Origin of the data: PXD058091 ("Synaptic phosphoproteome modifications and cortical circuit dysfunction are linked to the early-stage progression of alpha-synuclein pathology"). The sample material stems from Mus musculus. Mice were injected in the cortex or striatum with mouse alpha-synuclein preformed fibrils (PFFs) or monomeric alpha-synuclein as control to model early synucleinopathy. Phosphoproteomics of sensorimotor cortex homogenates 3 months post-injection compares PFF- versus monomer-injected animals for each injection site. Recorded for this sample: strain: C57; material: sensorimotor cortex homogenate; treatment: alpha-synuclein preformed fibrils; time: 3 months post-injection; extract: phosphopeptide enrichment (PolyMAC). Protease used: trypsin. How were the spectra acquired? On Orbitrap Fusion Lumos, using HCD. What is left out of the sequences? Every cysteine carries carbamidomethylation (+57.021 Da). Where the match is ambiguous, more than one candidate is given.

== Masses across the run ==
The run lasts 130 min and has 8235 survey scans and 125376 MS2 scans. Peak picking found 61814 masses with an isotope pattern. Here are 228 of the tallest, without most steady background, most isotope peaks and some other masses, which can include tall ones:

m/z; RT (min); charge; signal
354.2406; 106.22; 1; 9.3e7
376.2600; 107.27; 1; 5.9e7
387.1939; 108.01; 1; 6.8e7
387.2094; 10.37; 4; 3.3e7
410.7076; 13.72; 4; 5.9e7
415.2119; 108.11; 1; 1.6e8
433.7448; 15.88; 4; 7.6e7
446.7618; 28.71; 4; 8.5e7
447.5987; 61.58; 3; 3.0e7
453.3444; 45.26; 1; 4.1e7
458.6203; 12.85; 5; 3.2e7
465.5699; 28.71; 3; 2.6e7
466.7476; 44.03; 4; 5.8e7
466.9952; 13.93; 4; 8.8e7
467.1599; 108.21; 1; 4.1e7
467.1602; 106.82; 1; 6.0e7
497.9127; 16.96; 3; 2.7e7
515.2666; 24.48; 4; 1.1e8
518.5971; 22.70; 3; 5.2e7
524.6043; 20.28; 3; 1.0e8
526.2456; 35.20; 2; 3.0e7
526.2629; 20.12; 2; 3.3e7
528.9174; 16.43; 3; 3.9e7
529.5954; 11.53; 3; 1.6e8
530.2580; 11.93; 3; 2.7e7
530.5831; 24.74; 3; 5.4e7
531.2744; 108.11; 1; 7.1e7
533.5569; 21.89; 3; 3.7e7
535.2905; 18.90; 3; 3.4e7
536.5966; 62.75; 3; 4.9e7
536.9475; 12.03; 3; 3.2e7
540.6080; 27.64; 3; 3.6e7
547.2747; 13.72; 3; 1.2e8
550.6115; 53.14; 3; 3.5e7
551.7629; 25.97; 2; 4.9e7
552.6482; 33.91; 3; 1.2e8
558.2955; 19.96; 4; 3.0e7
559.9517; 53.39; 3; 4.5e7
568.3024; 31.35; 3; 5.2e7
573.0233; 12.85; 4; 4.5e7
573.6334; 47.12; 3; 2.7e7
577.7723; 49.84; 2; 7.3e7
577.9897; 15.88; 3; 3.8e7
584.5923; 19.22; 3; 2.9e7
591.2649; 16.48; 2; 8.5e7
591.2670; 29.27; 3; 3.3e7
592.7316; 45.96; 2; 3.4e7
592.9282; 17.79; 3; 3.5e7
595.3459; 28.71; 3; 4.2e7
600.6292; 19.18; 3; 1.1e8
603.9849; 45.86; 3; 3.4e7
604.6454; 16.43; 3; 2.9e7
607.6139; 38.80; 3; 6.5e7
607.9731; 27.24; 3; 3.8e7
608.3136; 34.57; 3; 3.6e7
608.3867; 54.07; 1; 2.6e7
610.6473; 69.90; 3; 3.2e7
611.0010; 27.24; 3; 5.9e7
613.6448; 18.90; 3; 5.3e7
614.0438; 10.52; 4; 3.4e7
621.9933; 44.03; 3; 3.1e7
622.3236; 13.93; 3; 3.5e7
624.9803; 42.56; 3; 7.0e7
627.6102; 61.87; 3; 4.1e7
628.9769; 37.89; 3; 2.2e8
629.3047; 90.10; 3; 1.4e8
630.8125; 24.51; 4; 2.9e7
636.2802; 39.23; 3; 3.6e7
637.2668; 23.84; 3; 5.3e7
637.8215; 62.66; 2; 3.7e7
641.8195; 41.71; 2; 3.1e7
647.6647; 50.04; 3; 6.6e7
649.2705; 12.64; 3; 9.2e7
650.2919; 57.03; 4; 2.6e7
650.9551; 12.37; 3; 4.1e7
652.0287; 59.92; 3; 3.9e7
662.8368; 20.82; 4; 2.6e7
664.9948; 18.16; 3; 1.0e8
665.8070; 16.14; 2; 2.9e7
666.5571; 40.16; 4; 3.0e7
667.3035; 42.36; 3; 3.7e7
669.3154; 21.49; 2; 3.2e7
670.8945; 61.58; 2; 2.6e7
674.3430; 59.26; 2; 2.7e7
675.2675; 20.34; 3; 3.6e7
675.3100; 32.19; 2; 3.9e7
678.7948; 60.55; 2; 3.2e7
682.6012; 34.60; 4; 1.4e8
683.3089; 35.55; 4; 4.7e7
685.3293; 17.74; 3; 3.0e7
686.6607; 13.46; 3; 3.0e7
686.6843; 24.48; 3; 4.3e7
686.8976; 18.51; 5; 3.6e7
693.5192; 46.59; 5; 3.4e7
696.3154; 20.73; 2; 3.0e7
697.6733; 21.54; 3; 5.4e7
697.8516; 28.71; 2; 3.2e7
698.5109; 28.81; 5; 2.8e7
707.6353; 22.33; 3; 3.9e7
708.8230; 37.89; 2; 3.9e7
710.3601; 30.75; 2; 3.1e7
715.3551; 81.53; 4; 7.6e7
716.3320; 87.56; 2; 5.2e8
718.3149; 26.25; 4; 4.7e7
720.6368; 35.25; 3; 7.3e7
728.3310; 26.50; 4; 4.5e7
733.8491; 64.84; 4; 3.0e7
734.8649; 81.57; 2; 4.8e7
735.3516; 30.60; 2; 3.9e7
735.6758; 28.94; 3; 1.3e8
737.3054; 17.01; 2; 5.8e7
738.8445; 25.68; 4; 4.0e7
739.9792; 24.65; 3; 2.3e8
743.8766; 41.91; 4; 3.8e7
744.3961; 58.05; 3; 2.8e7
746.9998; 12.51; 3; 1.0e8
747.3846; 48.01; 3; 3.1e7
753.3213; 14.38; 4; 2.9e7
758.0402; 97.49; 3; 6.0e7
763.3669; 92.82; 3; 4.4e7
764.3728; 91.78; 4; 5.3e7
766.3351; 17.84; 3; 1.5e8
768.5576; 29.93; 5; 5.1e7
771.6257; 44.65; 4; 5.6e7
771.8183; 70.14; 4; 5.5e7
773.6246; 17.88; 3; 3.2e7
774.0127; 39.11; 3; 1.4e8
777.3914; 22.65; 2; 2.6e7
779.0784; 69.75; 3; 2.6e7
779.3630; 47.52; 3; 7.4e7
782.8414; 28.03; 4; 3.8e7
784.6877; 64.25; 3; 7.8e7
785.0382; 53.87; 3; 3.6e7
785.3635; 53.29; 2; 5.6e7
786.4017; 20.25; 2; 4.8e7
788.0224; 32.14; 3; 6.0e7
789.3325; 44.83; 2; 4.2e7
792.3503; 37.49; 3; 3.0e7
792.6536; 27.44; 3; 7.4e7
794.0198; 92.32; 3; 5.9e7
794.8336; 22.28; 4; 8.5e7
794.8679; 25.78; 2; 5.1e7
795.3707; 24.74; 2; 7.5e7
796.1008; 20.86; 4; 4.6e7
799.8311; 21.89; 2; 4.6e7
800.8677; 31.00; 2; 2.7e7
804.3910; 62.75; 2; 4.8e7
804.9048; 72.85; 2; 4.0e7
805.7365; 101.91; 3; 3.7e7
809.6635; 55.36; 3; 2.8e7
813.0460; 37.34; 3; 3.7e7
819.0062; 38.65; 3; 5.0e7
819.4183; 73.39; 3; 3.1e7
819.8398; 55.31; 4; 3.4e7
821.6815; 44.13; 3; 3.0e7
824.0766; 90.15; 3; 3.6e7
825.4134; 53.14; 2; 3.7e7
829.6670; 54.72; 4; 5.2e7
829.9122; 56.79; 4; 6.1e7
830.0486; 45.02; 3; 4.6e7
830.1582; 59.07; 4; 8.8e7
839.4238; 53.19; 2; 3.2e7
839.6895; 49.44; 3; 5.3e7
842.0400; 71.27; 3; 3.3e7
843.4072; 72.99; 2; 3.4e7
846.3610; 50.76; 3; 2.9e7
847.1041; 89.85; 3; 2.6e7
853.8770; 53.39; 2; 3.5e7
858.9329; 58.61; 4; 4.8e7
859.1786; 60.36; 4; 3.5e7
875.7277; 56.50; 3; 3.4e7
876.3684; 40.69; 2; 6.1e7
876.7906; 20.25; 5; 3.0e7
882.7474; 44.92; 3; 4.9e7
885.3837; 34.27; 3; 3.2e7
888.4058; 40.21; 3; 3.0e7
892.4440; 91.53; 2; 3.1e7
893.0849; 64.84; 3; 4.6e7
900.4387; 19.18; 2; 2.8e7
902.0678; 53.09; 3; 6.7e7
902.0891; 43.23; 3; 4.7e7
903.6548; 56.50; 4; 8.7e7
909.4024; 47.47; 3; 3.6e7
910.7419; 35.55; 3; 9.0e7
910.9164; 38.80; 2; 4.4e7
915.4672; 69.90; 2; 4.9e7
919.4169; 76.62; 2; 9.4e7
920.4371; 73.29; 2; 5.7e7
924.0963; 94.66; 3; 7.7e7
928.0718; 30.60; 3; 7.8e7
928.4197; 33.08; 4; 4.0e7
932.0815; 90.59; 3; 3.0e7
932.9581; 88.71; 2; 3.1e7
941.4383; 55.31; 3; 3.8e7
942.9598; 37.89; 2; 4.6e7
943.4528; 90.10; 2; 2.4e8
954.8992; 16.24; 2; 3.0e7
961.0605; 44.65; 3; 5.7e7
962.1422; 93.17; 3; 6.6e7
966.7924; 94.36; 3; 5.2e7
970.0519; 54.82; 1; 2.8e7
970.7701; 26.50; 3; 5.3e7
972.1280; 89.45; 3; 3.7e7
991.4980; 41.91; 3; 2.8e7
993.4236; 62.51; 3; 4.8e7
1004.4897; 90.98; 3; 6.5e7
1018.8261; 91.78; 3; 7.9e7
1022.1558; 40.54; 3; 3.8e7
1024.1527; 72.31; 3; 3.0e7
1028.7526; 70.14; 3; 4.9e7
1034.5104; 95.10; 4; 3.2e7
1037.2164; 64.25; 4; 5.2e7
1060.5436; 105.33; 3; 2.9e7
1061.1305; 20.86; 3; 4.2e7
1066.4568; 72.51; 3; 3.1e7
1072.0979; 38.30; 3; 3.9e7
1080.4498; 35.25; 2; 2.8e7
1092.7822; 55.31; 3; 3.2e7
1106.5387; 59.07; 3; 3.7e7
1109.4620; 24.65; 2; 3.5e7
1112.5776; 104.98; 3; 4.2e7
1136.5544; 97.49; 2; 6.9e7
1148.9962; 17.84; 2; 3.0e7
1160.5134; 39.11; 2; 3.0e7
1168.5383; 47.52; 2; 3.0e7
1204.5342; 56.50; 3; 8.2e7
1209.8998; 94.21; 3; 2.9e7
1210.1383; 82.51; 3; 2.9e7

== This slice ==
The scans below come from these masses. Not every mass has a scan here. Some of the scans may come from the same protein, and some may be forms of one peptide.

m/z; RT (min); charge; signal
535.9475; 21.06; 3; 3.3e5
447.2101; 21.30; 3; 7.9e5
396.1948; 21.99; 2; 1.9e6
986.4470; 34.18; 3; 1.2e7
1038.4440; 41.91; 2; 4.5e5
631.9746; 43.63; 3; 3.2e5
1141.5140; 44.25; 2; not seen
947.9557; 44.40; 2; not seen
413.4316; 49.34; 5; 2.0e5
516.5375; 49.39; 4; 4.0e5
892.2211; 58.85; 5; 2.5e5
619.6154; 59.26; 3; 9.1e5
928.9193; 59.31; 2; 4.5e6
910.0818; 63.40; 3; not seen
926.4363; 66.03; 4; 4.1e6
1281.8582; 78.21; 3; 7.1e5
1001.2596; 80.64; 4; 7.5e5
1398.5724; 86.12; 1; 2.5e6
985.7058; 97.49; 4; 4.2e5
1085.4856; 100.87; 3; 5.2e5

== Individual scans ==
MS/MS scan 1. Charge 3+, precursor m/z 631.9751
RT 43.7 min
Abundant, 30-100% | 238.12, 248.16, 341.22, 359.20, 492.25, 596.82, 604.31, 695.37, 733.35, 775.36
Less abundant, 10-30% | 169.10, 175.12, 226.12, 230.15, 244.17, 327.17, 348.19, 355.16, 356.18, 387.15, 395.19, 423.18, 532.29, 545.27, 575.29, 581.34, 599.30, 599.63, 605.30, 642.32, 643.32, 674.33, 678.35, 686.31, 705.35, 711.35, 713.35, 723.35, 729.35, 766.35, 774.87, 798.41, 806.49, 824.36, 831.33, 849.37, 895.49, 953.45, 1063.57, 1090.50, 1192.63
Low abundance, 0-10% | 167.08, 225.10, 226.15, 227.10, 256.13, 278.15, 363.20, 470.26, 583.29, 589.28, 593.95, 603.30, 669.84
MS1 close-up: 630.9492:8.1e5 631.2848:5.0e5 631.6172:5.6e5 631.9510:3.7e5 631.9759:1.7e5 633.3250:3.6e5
Possible peptides: {"S[+79.9663]ATPPPAEPASLPQEPPK": "possible, 45%", "SAT[+79.9663]PPPAEPASLPQEPPK": "possible, 40%"}
The site of the modification is ambiguous.
Marked peaks (best match):
y6: 695.37
y3: 341.22
b8-H3PO4: 733.35
y11^2: 596.82
b7-H3PO4: 604.31
int. PAS-H2O: 238.12
int. PPPAE: 492.25
y8: 895.49
y10^2: 532.29
b8: 831.33
y10: 1063.57
y11: 1192.63
y6-NH3: 678.35
y2: 244.17
int. PPAE: 395.19
y6^2: 348.19
int. PQE: 355.16
precursor-H3PO4^3: 599.30
int. PAS: 256.13
int. PPPA: 363.20
y4: 470.26
y2-H2O: 226.15

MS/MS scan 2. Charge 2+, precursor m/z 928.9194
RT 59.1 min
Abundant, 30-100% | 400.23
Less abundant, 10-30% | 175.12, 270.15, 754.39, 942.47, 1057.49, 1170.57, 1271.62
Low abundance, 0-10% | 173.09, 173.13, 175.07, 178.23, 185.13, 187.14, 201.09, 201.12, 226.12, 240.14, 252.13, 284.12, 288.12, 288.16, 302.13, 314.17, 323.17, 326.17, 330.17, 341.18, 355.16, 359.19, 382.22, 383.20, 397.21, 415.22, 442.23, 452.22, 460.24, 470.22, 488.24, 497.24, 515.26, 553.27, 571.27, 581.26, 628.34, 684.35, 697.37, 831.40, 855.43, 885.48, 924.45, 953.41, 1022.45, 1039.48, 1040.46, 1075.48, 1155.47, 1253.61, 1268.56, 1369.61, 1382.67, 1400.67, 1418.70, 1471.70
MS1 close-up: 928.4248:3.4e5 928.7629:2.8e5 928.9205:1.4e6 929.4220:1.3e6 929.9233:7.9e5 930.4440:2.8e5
Possible peptides: {"SSLAETLDSTGS[+79.9663]LDPQR": "confident, 98%"}
Marked peaks:
y3: 400.23
y10-H3PO4: 1057.49
y9-H3PO4: 942.47
b3-H2O: 270.15
y12-H3PO4: 1271.62
y11-H3PO4: 1170.57
y7-H3PO4: 754.39
y1: 175.12
b3: 288.16
y13-H3PO4: 1400.67
y8-H3PO4: 855.43
y3-NH3: 383.20
b4: 359.19
y9: 1040.46
y10: 1155.47
y14-H3PO4: 1471.70
y4: 515.26
int. AE: 201.09
int. AET: 302.13
b4-H2O: 341.18
int. AET-H2O: 284.12
y12: 1369.61
int. PQ: 226.12
y5: 628.34
b6-H2O: 571.27
y3-H2O: 382.22
int. LA: 185.13
y8: 953.41
b2: 175.07
y11: 1268.56
int. SL: 201.12
y6-H3PO4: 697.37
b7-H2O: 684.35
int. AE-CO: 173.09
y9-H2O: 1022.45
int. LAE: 314.17
b5: 488.24
int. LAET: 415.22
b5-H2O: 470.22
int. TLD: 330.17
int. SL-CO: 173.13
int. LDP: 326.17
a5: 460.24
y4-H2O: 497.24

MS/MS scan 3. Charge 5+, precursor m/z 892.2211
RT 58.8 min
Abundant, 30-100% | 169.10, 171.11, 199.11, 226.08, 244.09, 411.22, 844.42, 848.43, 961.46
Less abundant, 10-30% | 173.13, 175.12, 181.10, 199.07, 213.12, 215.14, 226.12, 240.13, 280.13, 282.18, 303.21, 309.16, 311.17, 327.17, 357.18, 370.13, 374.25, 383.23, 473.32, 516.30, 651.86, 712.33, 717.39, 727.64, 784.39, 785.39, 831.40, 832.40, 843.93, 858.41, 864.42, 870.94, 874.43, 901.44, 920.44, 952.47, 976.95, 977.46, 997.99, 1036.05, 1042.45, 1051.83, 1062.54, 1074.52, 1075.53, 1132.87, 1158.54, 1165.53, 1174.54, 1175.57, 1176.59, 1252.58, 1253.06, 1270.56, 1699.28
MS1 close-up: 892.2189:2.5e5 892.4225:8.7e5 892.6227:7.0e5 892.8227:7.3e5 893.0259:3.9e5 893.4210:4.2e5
Possible peptides: {"ENIPT[+79.9663]PALEPQTTVIHNPDGNKESTESSNTTIEDEDVKAR": "unlikely, 30%", "ENIPTPALEPQTTVIHNPDGNKES[+79.9663]TESSNTTIEDEDVKAR": "unlikely, 15%", "ENIPTPALEPQTTVIHNPDGNKESTES[+79.9663]SNTTIEDEDVKAR": "unlikely, 15%", "ENIPTPALEPQTTVIHNPDGNKESTESS[+79.9663]NTTIEDEDVKAR": "unlikely, 10%", "another sequence or form": "unlikely, 30%"}
The site of the modification is ambiguous.
Marked peaks (best match):
b2: 244.09
b2-H2O: 226.08
y8: 961.46
int. PALE: 411.22
y10: 1175.57
y9+i: 1075.53
y4: 473.32
int. PAL: 282.18
y9: 1074.52
y1: 175.12
y6: 717.39
y7: 832.40
b11: 1270.56
y23-NH3^2: 1253.06
b11-H2O: 1252.58
int. PQT: 327.17
b3: 357.18
y3: 374.25
int. PQT-H2O: 309.16

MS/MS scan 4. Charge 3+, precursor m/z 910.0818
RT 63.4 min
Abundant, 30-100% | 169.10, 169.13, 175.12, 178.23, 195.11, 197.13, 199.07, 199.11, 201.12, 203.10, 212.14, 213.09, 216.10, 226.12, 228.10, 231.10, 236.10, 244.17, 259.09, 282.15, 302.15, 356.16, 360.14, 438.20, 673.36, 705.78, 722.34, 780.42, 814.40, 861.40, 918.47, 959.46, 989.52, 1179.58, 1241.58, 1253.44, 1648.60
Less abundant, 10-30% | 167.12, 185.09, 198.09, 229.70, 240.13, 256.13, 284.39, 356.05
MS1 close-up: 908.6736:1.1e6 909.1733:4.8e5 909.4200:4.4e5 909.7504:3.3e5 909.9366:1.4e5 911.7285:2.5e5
Possible peptides: no reliable match

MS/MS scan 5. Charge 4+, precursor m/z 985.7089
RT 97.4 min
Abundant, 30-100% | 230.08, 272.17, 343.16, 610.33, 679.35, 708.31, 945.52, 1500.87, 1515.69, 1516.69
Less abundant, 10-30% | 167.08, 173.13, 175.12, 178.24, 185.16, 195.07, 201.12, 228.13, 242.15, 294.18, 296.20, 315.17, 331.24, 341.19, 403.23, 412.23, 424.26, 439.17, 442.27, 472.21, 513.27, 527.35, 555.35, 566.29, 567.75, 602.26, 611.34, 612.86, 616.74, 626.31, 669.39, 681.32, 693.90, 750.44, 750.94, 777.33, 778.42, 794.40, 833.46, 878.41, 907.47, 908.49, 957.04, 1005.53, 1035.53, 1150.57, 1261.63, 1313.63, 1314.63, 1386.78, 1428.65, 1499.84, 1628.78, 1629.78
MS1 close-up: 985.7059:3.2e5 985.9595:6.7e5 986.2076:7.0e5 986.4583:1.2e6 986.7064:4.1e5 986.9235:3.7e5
Possible peptides: {"LSLQLPILHHAYLPSIGGVDASCVS[+79.9663]PCVS[+79.9663]PTAS[+79.9663]PR": "likely, 65%", "LSLQLPILHHAYLPSIGGVDAS[+79.9663]CVSPCVS[+79.9663]PTAS[+79.9663]PR": "unlikely, 10%", "LSLQLPILHHAYLPS[+79.9663]IGGVDASCVSPCVS[+79.9663]PTAS[+79.9663]PR": "unlikely, 10%", "another sequence or form": "unlikely, 15%"}
The site of the modification is ambiguous.
Marked peaks (best match):
y2: 272.17
int. GVDA: 343.16
y6-H3PO4: 610.33
y6: 708.31
y3: 439.17
b4: 442.27
b3-H2O: 296.20
y1: 175.12
y3-H3PO4: 341.19
b13^2+i: 750.94
b2: 201.12
y7-H3PO4: 777.33
a2: 173.13
b12: 1386.78
b13^2: 750.44
a5: 527.35
b12^2: 693.90
y5-H3PO4: 513.27
b5: 555.35
y4-H3PO4: 412.23
int. SIGG: 315.17
b4-H2O: 424.26
int. IGG: 228.13

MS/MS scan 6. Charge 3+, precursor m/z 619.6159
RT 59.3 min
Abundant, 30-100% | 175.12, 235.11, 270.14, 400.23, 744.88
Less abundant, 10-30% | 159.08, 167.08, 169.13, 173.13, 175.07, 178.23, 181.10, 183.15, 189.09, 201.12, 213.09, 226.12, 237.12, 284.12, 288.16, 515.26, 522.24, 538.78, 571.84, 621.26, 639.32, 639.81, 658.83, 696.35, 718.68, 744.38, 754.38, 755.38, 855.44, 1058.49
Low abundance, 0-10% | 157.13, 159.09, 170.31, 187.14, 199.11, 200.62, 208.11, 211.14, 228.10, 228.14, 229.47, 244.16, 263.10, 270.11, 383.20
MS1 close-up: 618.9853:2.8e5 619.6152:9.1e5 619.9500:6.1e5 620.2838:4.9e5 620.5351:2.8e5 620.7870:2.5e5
The same neutral mass as scan 2, in a different charge state and at about the same time. Shared peaks include scan 2's b2, b3, y1, y3 and y4.
Possible peptides: {"SSLAETLDSTGS[+79.9663]LDPQR": "probable, 85%", "another sequence or form": "unlikely, 15%"}
Marked peaks:
y3: 400.23
b3-H2O: 270.14
y1: 175.12
y7-H3PO4: 754.38
y4: 515.26
b2: 175.07
b3: 288.16
y8-H3PO4: 855.44
y3-NH3: 383.20
y3^2: 200.62

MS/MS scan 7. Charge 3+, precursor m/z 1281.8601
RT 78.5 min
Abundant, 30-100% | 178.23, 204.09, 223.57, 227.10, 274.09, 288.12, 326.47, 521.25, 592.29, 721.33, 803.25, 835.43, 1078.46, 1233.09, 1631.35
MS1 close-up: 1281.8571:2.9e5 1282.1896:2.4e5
Possible peptides: {"VTDALPEPEPAGAMAAS[+79.9663]EEGEEEEDEEDLEAMQSR at M+2": "possible, 40%", "VT[+79.9663]DALPEPEPAGAMAASEEGEEEEDEEDLEAMQSR at M+2": "unlikely, 20%", "another sequence or form": "possible, 40%"}
The site of the modification is ambiguous.
Marked peaks (best match):
y5: 592.29
int. TDA: 288.12
y4: 521.25
y6: 721.33

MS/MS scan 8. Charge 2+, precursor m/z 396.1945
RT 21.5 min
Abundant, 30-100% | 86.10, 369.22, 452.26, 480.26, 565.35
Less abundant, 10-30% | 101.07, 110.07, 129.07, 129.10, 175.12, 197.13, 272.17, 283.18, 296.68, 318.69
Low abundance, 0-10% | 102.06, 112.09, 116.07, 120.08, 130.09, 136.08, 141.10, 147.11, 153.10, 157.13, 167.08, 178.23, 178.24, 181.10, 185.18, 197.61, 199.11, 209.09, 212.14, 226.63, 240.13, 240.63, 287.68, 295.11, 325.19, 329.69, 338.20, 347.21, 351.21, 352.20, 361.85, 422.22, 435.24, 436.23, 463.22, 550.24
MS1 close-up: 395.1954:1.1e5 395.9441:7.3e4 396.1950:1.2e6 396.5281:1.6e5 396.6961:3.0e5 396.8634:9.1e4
Possible peptides: {"GAIT[+79.9663]PPR": "probable, 95%"}
Marked peaks:
y4-H3PO4: 452.26
y3: 369.22
immonium L/I: 86.10
y5-H3PO4: 565.35
y1: 175.12
a2: 101.07
y5-H3PO4^2: 283.18
y2: 272.17
b2: 129.07
y6-H3PO4^2: 318.69
precursor-H3PO4^2: 347.21
b4-H3PO4: 325.19
int. IT[+79.9663]: 295.11
y3-NH3: 352.20
y4-H3PO4^2: 226.63
y4: 550.24
immonium R-NH3: 112.09

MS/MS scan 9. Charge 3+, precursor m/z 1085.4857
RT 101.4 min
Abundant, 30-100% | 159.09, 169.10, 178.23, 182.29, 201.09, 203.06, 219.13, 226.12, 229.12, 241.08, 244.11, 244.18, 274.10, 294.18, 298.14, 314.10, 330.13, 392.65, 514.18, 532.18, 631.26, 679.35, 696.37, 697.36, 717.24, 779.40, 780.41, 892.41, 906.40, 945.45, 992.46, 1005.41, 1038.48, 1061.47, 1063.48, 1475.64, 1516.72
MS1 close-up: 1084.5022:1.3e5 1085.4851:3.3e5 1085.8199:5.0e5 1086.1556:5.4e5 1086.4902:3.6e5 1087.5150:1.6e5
Possible peptides: {"SDAEEVDFAGWLCSTIGLNQPST[+79.9663]PTHAASI": "likely, 80%", "SDAEEVDFAGWLCSTIGLNQPS[+79.9663]TPTHAASI": "unlikely, 10%"}
The site of the modification is ambiguous.
Marked peaks (best match):
y10: 1061.47
b5-H2O: 514.18
b3: 274.10
y7: 696.37
b5: 532.18
int. AEE: 330.13
b2: 203.06
y8-H3PO4: 779.40
b6: 631.26
immonium W: 159.09
y2: 219.13

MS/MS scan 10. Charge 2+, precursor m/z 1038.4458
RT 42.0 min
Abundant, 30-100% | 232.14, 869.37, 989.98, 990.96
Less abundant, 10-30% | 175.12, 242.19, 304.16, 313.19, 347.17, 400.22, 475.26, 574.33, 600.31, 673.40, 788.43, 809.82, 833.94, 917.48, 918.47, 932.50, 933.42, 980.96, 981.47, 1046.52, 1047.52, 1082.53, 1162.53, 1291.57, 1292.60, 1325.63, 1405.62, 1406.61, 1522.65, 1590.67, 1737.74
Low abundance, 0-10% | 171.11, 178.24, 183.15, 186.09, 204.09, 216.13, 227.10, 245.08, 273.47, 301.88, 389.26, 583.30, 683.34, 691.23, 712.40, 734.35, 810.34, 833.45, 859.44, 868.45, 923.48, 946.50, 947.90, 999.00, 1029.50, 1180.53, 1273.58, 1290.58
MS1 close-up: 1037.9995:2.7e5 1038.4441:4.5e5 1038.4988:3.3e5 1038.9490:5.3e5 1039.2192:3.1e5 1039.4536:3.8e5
Possible peptides: {"LKFS[+79.9663]DDEDEEDVVKDGR": "confident, 99%"}
Marked peaks:
y2: 232.14
y6: 673.40
y3: 347.17
y4: 475.26
y7: 788.43
y5: 574.33
y1: 175.12
y12+i: 1406.61
int. VKDG: 400.22
b2: 242.19
y12: 1405.62
y9: 1046.52
y8: 917.48
y9-NH3: 1029.50
b3: 389.26
y11: 1290.58

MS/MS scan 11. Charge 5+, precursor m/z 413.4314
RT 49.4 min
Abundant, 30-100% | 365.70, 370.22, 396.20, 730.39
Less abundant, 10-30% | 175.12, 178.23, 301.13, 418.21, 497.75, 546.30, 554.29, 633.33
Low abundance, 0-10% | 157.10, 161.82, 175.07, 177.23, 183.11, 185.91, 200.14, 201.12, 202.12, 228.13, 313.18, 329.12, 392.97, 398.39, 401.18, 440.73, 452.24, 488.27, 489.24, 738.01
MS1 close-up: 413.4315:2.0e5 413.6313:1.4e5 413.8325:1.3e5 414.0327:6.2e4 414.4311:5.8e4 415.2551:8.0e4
Possible peptides: {"LDSGKELHINLIPSKQDR": "probable, 90%"}
Marked peaks:
y6: 730.39
y6^2: 365.70
y5: 633.33
y3: 418.21
y1: 175.12
b10^2: 554.29
y4: 546.30
b8^2: 440.73
b9-H2O^2: 488.27
a2: 201.12
y3-NH3: 401.18

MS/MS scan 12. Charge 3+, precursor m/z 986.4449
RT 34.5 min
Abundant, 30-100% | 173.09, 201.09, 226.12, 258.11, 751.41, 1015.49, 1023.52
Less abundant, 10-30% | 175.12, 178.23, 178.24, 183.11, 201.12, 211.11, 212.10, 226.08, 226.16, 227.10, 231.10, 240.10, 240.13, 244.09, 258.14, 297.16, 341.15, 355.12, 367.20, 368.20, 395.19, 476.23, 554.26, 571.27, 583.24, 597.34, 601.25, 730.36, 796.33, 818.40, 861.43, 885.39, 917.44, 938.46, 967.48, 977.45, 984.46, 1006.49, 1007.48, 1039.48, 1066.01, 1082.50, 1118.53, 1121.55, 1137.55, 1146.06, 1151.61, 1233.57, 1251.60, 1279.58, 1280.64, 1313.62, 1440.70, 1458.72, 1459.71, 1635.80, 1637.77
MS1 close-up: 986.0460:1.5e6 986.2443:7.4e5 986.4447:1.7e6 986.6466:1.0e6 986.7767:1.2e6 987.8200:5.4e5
Possible peptides: {"EVENEQTPVS[+79.9663]EPEEEKGSQPGPPVER": "probable, 90%"}
Marked peaks:
y7: 751.41
y19-H3PO4^2: 1015.49
y10: 1023.52
a2: 201.12
y17-H3PO4^2: 917.44
y15: 1635.80
y15^2: 818.40
y20-H3PO4^2: 1066.01
y5: 597.34
y10-NH3: 1006.49
y1: 175.12
y7-H2O^2: 367.20
y11: 1151.61
b5-H2O: 583.24
b2-H2O: 211.11
y23-H3PO4^2: 1251.60
b5: 601.25

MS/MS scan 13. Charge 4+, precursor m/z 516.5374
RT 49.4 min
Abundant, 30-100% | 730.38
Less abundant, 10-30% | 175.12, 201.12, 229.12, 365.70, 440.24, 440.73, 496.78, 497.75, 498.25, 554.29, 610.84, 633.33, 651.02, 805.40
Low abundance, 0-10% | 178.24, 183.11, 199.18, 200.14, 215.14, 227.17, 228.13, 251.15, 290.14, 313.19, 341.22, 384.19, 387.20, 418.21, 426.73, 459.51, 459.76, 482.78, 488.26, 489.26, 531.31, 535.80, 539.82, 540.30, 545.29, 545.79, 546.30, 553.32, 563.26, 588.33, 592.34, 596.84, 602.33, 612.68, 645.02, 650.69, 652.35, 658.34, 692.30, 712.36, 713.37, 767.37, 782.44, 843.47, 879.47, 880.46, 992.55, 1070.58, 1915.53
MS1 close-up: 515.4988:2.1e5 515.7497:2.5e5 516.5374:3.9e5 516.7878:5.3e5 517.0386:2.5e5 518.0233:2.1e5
The same neutral mass as scan 11, in a different charge state and at about the same time. The peaks in common include scan 11's b8^2, b10^2, y1, y3, y4, y5, y6 and y6^2.
Possible peptides: {"LDSGKELHINLIPSKQDR": "confident, 98%"}
Marked peaks:
y6: 730.38
b10^2: 554.29
y6^2: 365.70
y1: 175.12
y5: 633.33
b11^2: 610.84
a2: 201.12
b8^2: 440.73
b2: 229.12
int. LI-CO: 199.18
y4: 546.30
y3: 418.21
b9-H2O^2: 488.26
y6-NH3: 713.37
y7: 843.47
y16^4+i: 459.76
y10^2: 592.34
int. IN-CO: 200.14
int. LI: 227.17
b8: 880.46
y16^4: 459.51
b10-H2O^2+i: 545.79
int. INL: 341.22
b10-H2O^2: 545.29
int. IN: 228.13
b11-NH3^2: 602.33
int. PSK: 313.19
y17^3: 650.69
int. LH: 251.15
y9^2: 535.80
y2: 290.14

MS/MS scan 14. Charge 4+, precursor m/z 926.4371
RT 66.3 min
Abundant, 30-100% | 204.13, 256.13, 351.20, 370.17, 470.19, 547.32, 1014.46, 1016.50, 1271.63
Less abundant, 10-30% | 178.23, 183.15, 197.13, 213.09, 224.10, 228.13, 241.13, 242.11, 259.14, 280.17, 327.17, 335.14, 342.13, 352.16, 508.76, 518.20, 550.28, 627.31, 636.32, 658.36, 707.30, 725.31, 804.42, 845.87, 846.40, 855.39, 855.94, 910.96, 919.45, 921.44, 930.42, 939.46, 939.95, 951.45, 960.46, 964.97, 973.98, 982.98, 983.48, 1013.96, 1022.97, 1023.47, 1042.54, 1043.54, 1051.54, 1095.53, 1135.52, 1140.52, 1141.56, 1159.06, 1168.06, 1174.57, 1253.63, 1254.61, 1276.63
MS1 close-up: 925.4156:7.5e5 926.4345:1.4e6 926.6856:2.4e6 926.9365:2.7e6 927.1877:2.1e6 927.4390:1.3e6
Possible peptides: {"EGS[+79.9663]PLKEESLAREDSPLGSPGSQPGTPDEQPVFGK": "possible, 55%", "EGSPLKEESLAREDS[+79.9663]PLGSPGSQPGTPDEQPVFGK": "unlikely, 25%", "EGSPLKEES[+79.9663]LAREDSPLGSPGSQPGTPDEQPVFGK": "unlikely, 10%"}
The site of the modification is ambiguous.
Marked peaks (best match):
y9: 1016.50
y5: 547.32
y12: 1271.63
y3: 351.20
int. PGSQ: 370.17
y2: 204.13
int. PDEQ: 470.19
int. PGT: 256.13
y12^2: 636.32
b19-H3PO4^2+i: 983.48
int. GSP-H2O: 224.10
b15-H2O^2: 845.87
y9^2: 508.76
y7: 804.42
b19-NH3^2: 1023.47
b17-H3PO4^2: 910.96
y11: 1174.57
y12-H2O: 1253.63
y6-NH3: 658.36
y8: 919.45
int. GSP: 242.11
b18-H3PO4^2: 939.46
b19-H2O^2: 1022.97
b19-H3PO4^2: 982.98
int. PD: 213.09
int. PV: 197.13
y10-H2O^2: 550.28
int. PDE: 342.13
y12-H2O^2: 627.31

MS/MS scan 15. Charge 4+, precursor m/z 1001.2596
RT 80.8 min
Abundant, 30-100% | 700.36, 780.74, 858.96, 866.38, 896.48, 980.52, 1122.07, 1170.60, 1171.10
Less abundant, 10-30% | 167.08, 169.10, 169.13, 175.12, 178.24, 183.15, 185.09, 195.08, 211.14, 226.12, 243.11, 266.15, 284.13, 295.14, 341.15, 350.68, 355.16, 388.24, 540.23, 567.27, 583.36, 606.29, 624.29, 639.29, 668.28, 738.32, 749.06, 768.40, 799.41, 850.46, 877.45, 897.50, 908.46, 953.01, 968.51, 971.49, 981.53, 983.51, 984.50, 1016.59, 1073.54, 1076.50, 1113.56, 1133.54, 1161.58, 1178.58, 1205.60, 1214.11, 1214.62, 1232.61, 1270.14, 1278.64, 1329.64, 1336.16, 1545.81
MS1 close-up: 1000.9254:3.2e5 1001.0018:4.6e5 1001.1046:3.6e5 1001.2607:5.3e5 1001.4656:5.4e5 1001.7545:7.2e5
Possible peptides: {"VS[+79.9663]RSLDGAPIGVVDQSPPGEGSVPGPGVISYTTIQDGRR at M+1": "likely, 65%", "VSRS[+79.9663]LDGAPIGVVDQSPPGEGSVPGPGVISYTTIQDGRR at M+1": "unlikely, 20%", "another sequence or form": "unlikely, 15%"}
The site of the modification is ambiguous.
Marked peaks (best match):
y23^3: 780.74
b25-H3PO4^2: 1171.10
y16^2: 858.96
y22^2: 1122.07
y23^2: 1170.60
b8: 866.38
y19^2: 980.52
b8-H3PO4: 768.40
b6: 738.32
int. GAP: 226.12
y21^2: 1073.54
y24-NH3^2: 1205.60
b11: 1133.54
y23-H2O^2: 1161.58
y1: 175.12
y14-NH3: 1545.81
y3: 388.24
b12: 1232.61
int. DGAP: 341.15
int. PI-CO: 183.15
b11^2: 567.27
b10: 1076.50
y24^2: 1214.11
y22-NH3^2: 1113.56
int. PGE: 284.13
y10-H2O: 1178.58
int. SP: 185.09
b2-H3PO4: 169.10
int. SP-H2O: 167.08
int. PI: 211.14

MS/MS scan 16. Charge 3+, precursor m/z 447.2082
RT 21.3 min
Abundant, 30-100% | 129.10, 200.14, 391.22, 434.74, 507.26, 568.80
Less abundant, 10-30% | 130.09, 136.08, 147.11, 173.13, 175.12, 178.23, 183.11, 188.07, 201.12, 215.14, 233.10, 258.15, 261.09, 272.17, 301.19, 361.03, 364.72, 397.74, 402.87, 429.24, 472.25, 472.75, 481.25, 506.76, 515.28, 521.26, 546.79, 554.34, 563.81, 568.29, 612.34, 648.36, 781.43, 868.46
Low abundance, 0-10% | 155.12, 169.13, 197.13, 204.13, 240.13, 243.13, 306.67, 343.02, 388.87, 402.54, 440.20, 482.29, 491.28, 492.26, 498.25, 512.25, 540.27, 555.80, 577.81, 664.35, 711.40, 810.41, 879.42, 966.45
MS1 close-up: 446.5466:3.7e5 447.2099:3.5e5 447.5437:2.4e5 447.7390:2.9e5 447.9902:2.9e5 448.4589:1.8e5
Possible peptides: {"MELSPSRAS[+79.9663]PGK": "probable, 85%", "MELSPS[+79.9663]RASPGK": "unlikely, 15%"}
The site of the modification is ambiguous.
Marked peaks (best match):
y1-H2O: 129.10
y8-H3PO4^2: 391.22
y9-H3PO4^2: 434.74
a2: 233.10
y1: 147.11
y8-H3PO4: 781.43
y3: 301.19
y1-NH3: 130.09
b2: 261.09
y9-H3PO4: 868.46
y8^2: 440.20
y10-H3PO4^2: 491.28
y10^2: 540.27
y2: 204.13
y11-H3PO4^2: 555.80
y9: 966.45
y8: 879.42

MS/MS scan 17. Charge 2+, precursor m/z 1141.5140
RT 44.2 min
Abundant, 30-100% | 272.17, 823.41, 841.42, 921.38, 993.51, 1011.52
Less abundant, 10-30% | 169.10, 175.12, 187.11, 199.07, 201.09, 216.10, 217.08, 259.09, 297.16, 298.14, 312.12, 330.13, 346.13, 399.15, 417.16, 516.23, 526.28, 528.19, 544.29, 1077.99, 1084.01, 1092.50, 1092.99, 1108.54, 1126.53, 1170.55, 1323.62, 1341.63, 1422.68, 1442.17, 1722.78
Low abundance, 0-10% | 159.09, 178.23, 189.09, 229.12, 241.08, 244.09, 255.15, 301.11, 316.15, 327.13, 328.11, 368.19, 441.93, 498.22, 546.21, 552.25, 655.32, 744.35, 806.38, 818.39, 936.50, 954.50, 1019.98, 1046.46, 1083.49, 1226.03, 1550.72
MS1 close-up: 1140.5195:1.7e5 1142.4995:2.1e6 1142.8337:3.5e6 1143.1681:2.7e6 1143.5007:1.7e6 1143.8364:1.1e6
Possible peptides: not identified

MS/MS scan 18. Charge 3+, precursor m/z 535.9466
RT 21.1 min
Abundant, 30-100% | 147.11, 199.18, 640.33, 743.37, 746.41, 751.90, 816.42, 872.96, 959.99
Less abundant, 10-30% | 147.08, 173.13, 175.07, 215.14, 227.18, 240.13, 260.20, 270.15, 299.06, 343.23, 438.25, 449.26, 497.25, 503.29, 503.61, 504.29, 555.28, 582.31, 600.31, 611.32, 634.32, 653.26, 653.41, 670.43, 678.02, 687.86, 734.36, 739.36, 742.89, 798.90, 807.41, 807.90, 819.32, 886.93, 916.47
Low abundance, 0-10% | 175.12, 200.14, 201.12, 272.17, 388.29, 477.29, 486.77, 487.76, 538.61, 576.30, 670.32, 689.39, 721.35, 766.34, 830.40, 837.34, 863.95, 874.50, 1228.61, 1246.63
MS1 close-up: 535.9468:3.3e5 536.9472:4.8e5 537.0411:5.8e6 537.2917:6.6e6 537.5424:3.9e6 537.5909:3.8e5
Possible peptides: {"KLS[+79.9663]DEPSVQAKPVK": "probable, 90%"}
Marked peaks:
y1: 147.11
y3: 343.23
b5: 653.26
y13^2: 739.36
y6: 670.43
b7-H2O: 819.32
precursor-H3PO4^3: 503.29
y6-NH3: 653.41
b5-H3PO4: 555.28
b13-H2O^2: 721.35
b7: 837.34
y9^2: 477.29

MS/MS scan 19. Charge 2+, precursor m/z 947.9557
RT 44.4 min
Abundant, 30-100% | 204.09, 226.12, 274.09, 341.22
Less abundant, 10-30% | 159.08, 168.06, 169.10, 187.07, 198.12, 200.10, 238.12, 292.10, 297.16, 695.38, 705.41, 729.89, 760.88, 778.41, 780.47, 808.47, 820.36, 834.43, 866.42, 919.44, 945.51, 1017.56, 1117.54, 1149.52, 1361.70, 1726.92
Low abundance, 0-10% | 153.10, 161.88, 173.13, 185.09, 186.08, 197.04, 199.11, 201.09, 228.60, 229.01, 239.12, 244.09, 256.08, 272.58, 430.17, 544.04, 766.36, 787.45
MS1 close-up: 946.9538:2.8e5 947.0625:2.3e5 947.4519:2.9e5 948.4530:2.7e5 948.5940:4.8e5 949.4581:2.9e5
Possible peptides: {"SAT[+79.9663]PPPAEPASLPQEPPK at M+1": "unlikely, 35%", "another sequence or form": "likely, 65%"}
Marked peaks:
y3: 341.22
y7: 808.47
y6: 695.38
b2: 159.08

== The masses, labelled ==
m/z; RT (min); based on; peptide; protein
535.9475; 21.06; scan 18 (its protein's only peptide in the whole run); KLS[+79.9663]DEPSVQAKPVK; Rwdd2a (rests on one peptide)
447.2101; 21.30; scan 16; MELSPSRAS[+79.9663]PGK (site uncertain); Palmd
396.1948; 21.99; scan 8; GAIT[+79.9663]PPR; Dgkb
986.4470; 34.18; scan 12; EVENEQTPVS[+79.9663]EPEEEKGSQPGPPVER; Epb41l2
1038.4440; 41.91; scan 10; LKFS[+79.9663]DDEDEEDVVKDGR; Prrc2b
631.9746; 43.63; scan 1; S[+79.9663]ATPPPAEPASLPQEPPK (site uncertain); G3bp2
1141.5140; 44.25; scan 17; unknown; -
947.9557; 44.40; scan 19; SAT[+79.9663]PPPAEPASLPQEPPK at M+1 (only a guess); G3bp2, if the peptide is right
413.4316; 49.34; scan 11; LDSGKELHINLIPSKQDR; Hsp90aa1
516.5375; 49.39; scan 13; LDSGKELHINLIPSKQDR; Hsp90aa1
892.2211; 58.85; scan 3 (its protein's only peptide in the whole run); ENIPT[+79.9663]PALEPQTTVIHNPDGNKESTESSNTTIEDEDVKAR (only a guess); Camk2d, if the peptide is right (rests on one peptide)
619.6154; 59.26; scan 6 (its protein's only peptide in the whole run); SSLAETLDSTGS[+79.9663]LDPQR; Slc23a2 (rests on one peptide)
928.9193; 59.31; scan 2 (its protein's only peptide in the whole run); SSLAETLDSTGS[+79.9663]LDPQR; Slc23a2 (rests on one peptide)
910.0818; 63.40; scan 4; unknown; -
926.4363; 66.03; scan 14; EGS[+79.9663]PLKEESLAREDSPLGSPGSQPGTPDEQPVFGK (site uncertain); Ermn
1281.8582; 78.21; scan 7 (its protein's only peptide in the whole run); VTDALPEPEPAGAMAAS[+79.9663]EEGEEEEDEEDLEAMQSR at M+2 (only a guess); Chmp3, if the peptide is right (rests on one peptide)
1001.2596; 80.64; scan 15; VS[+79.9663]RSLDGAPIGVVDQSPPGEGSVPGPGVISYTTIQDGRR at M+1 (site uncertain); Epb41l2
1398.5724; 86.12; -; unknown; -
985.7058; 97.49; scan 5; LSLQLPILHHAYLPSIGGVDASCVS[+79.9663]PCVS[+79.9663]PTAS[+79.9663]PR (site uncertain); Gabbr2
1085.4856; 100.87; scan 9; SDAEEVDFAGWLCSTIGLNQPST[+79.9663]PTHAASI (site uncertain); Map2k1

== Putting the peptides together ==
- Scans 12 and 15: 2 peptides of Band 4.1-like protein 2 (Epb41l2, O70318). These scans cover residues 29-54 and 540-578 of its 988 residues.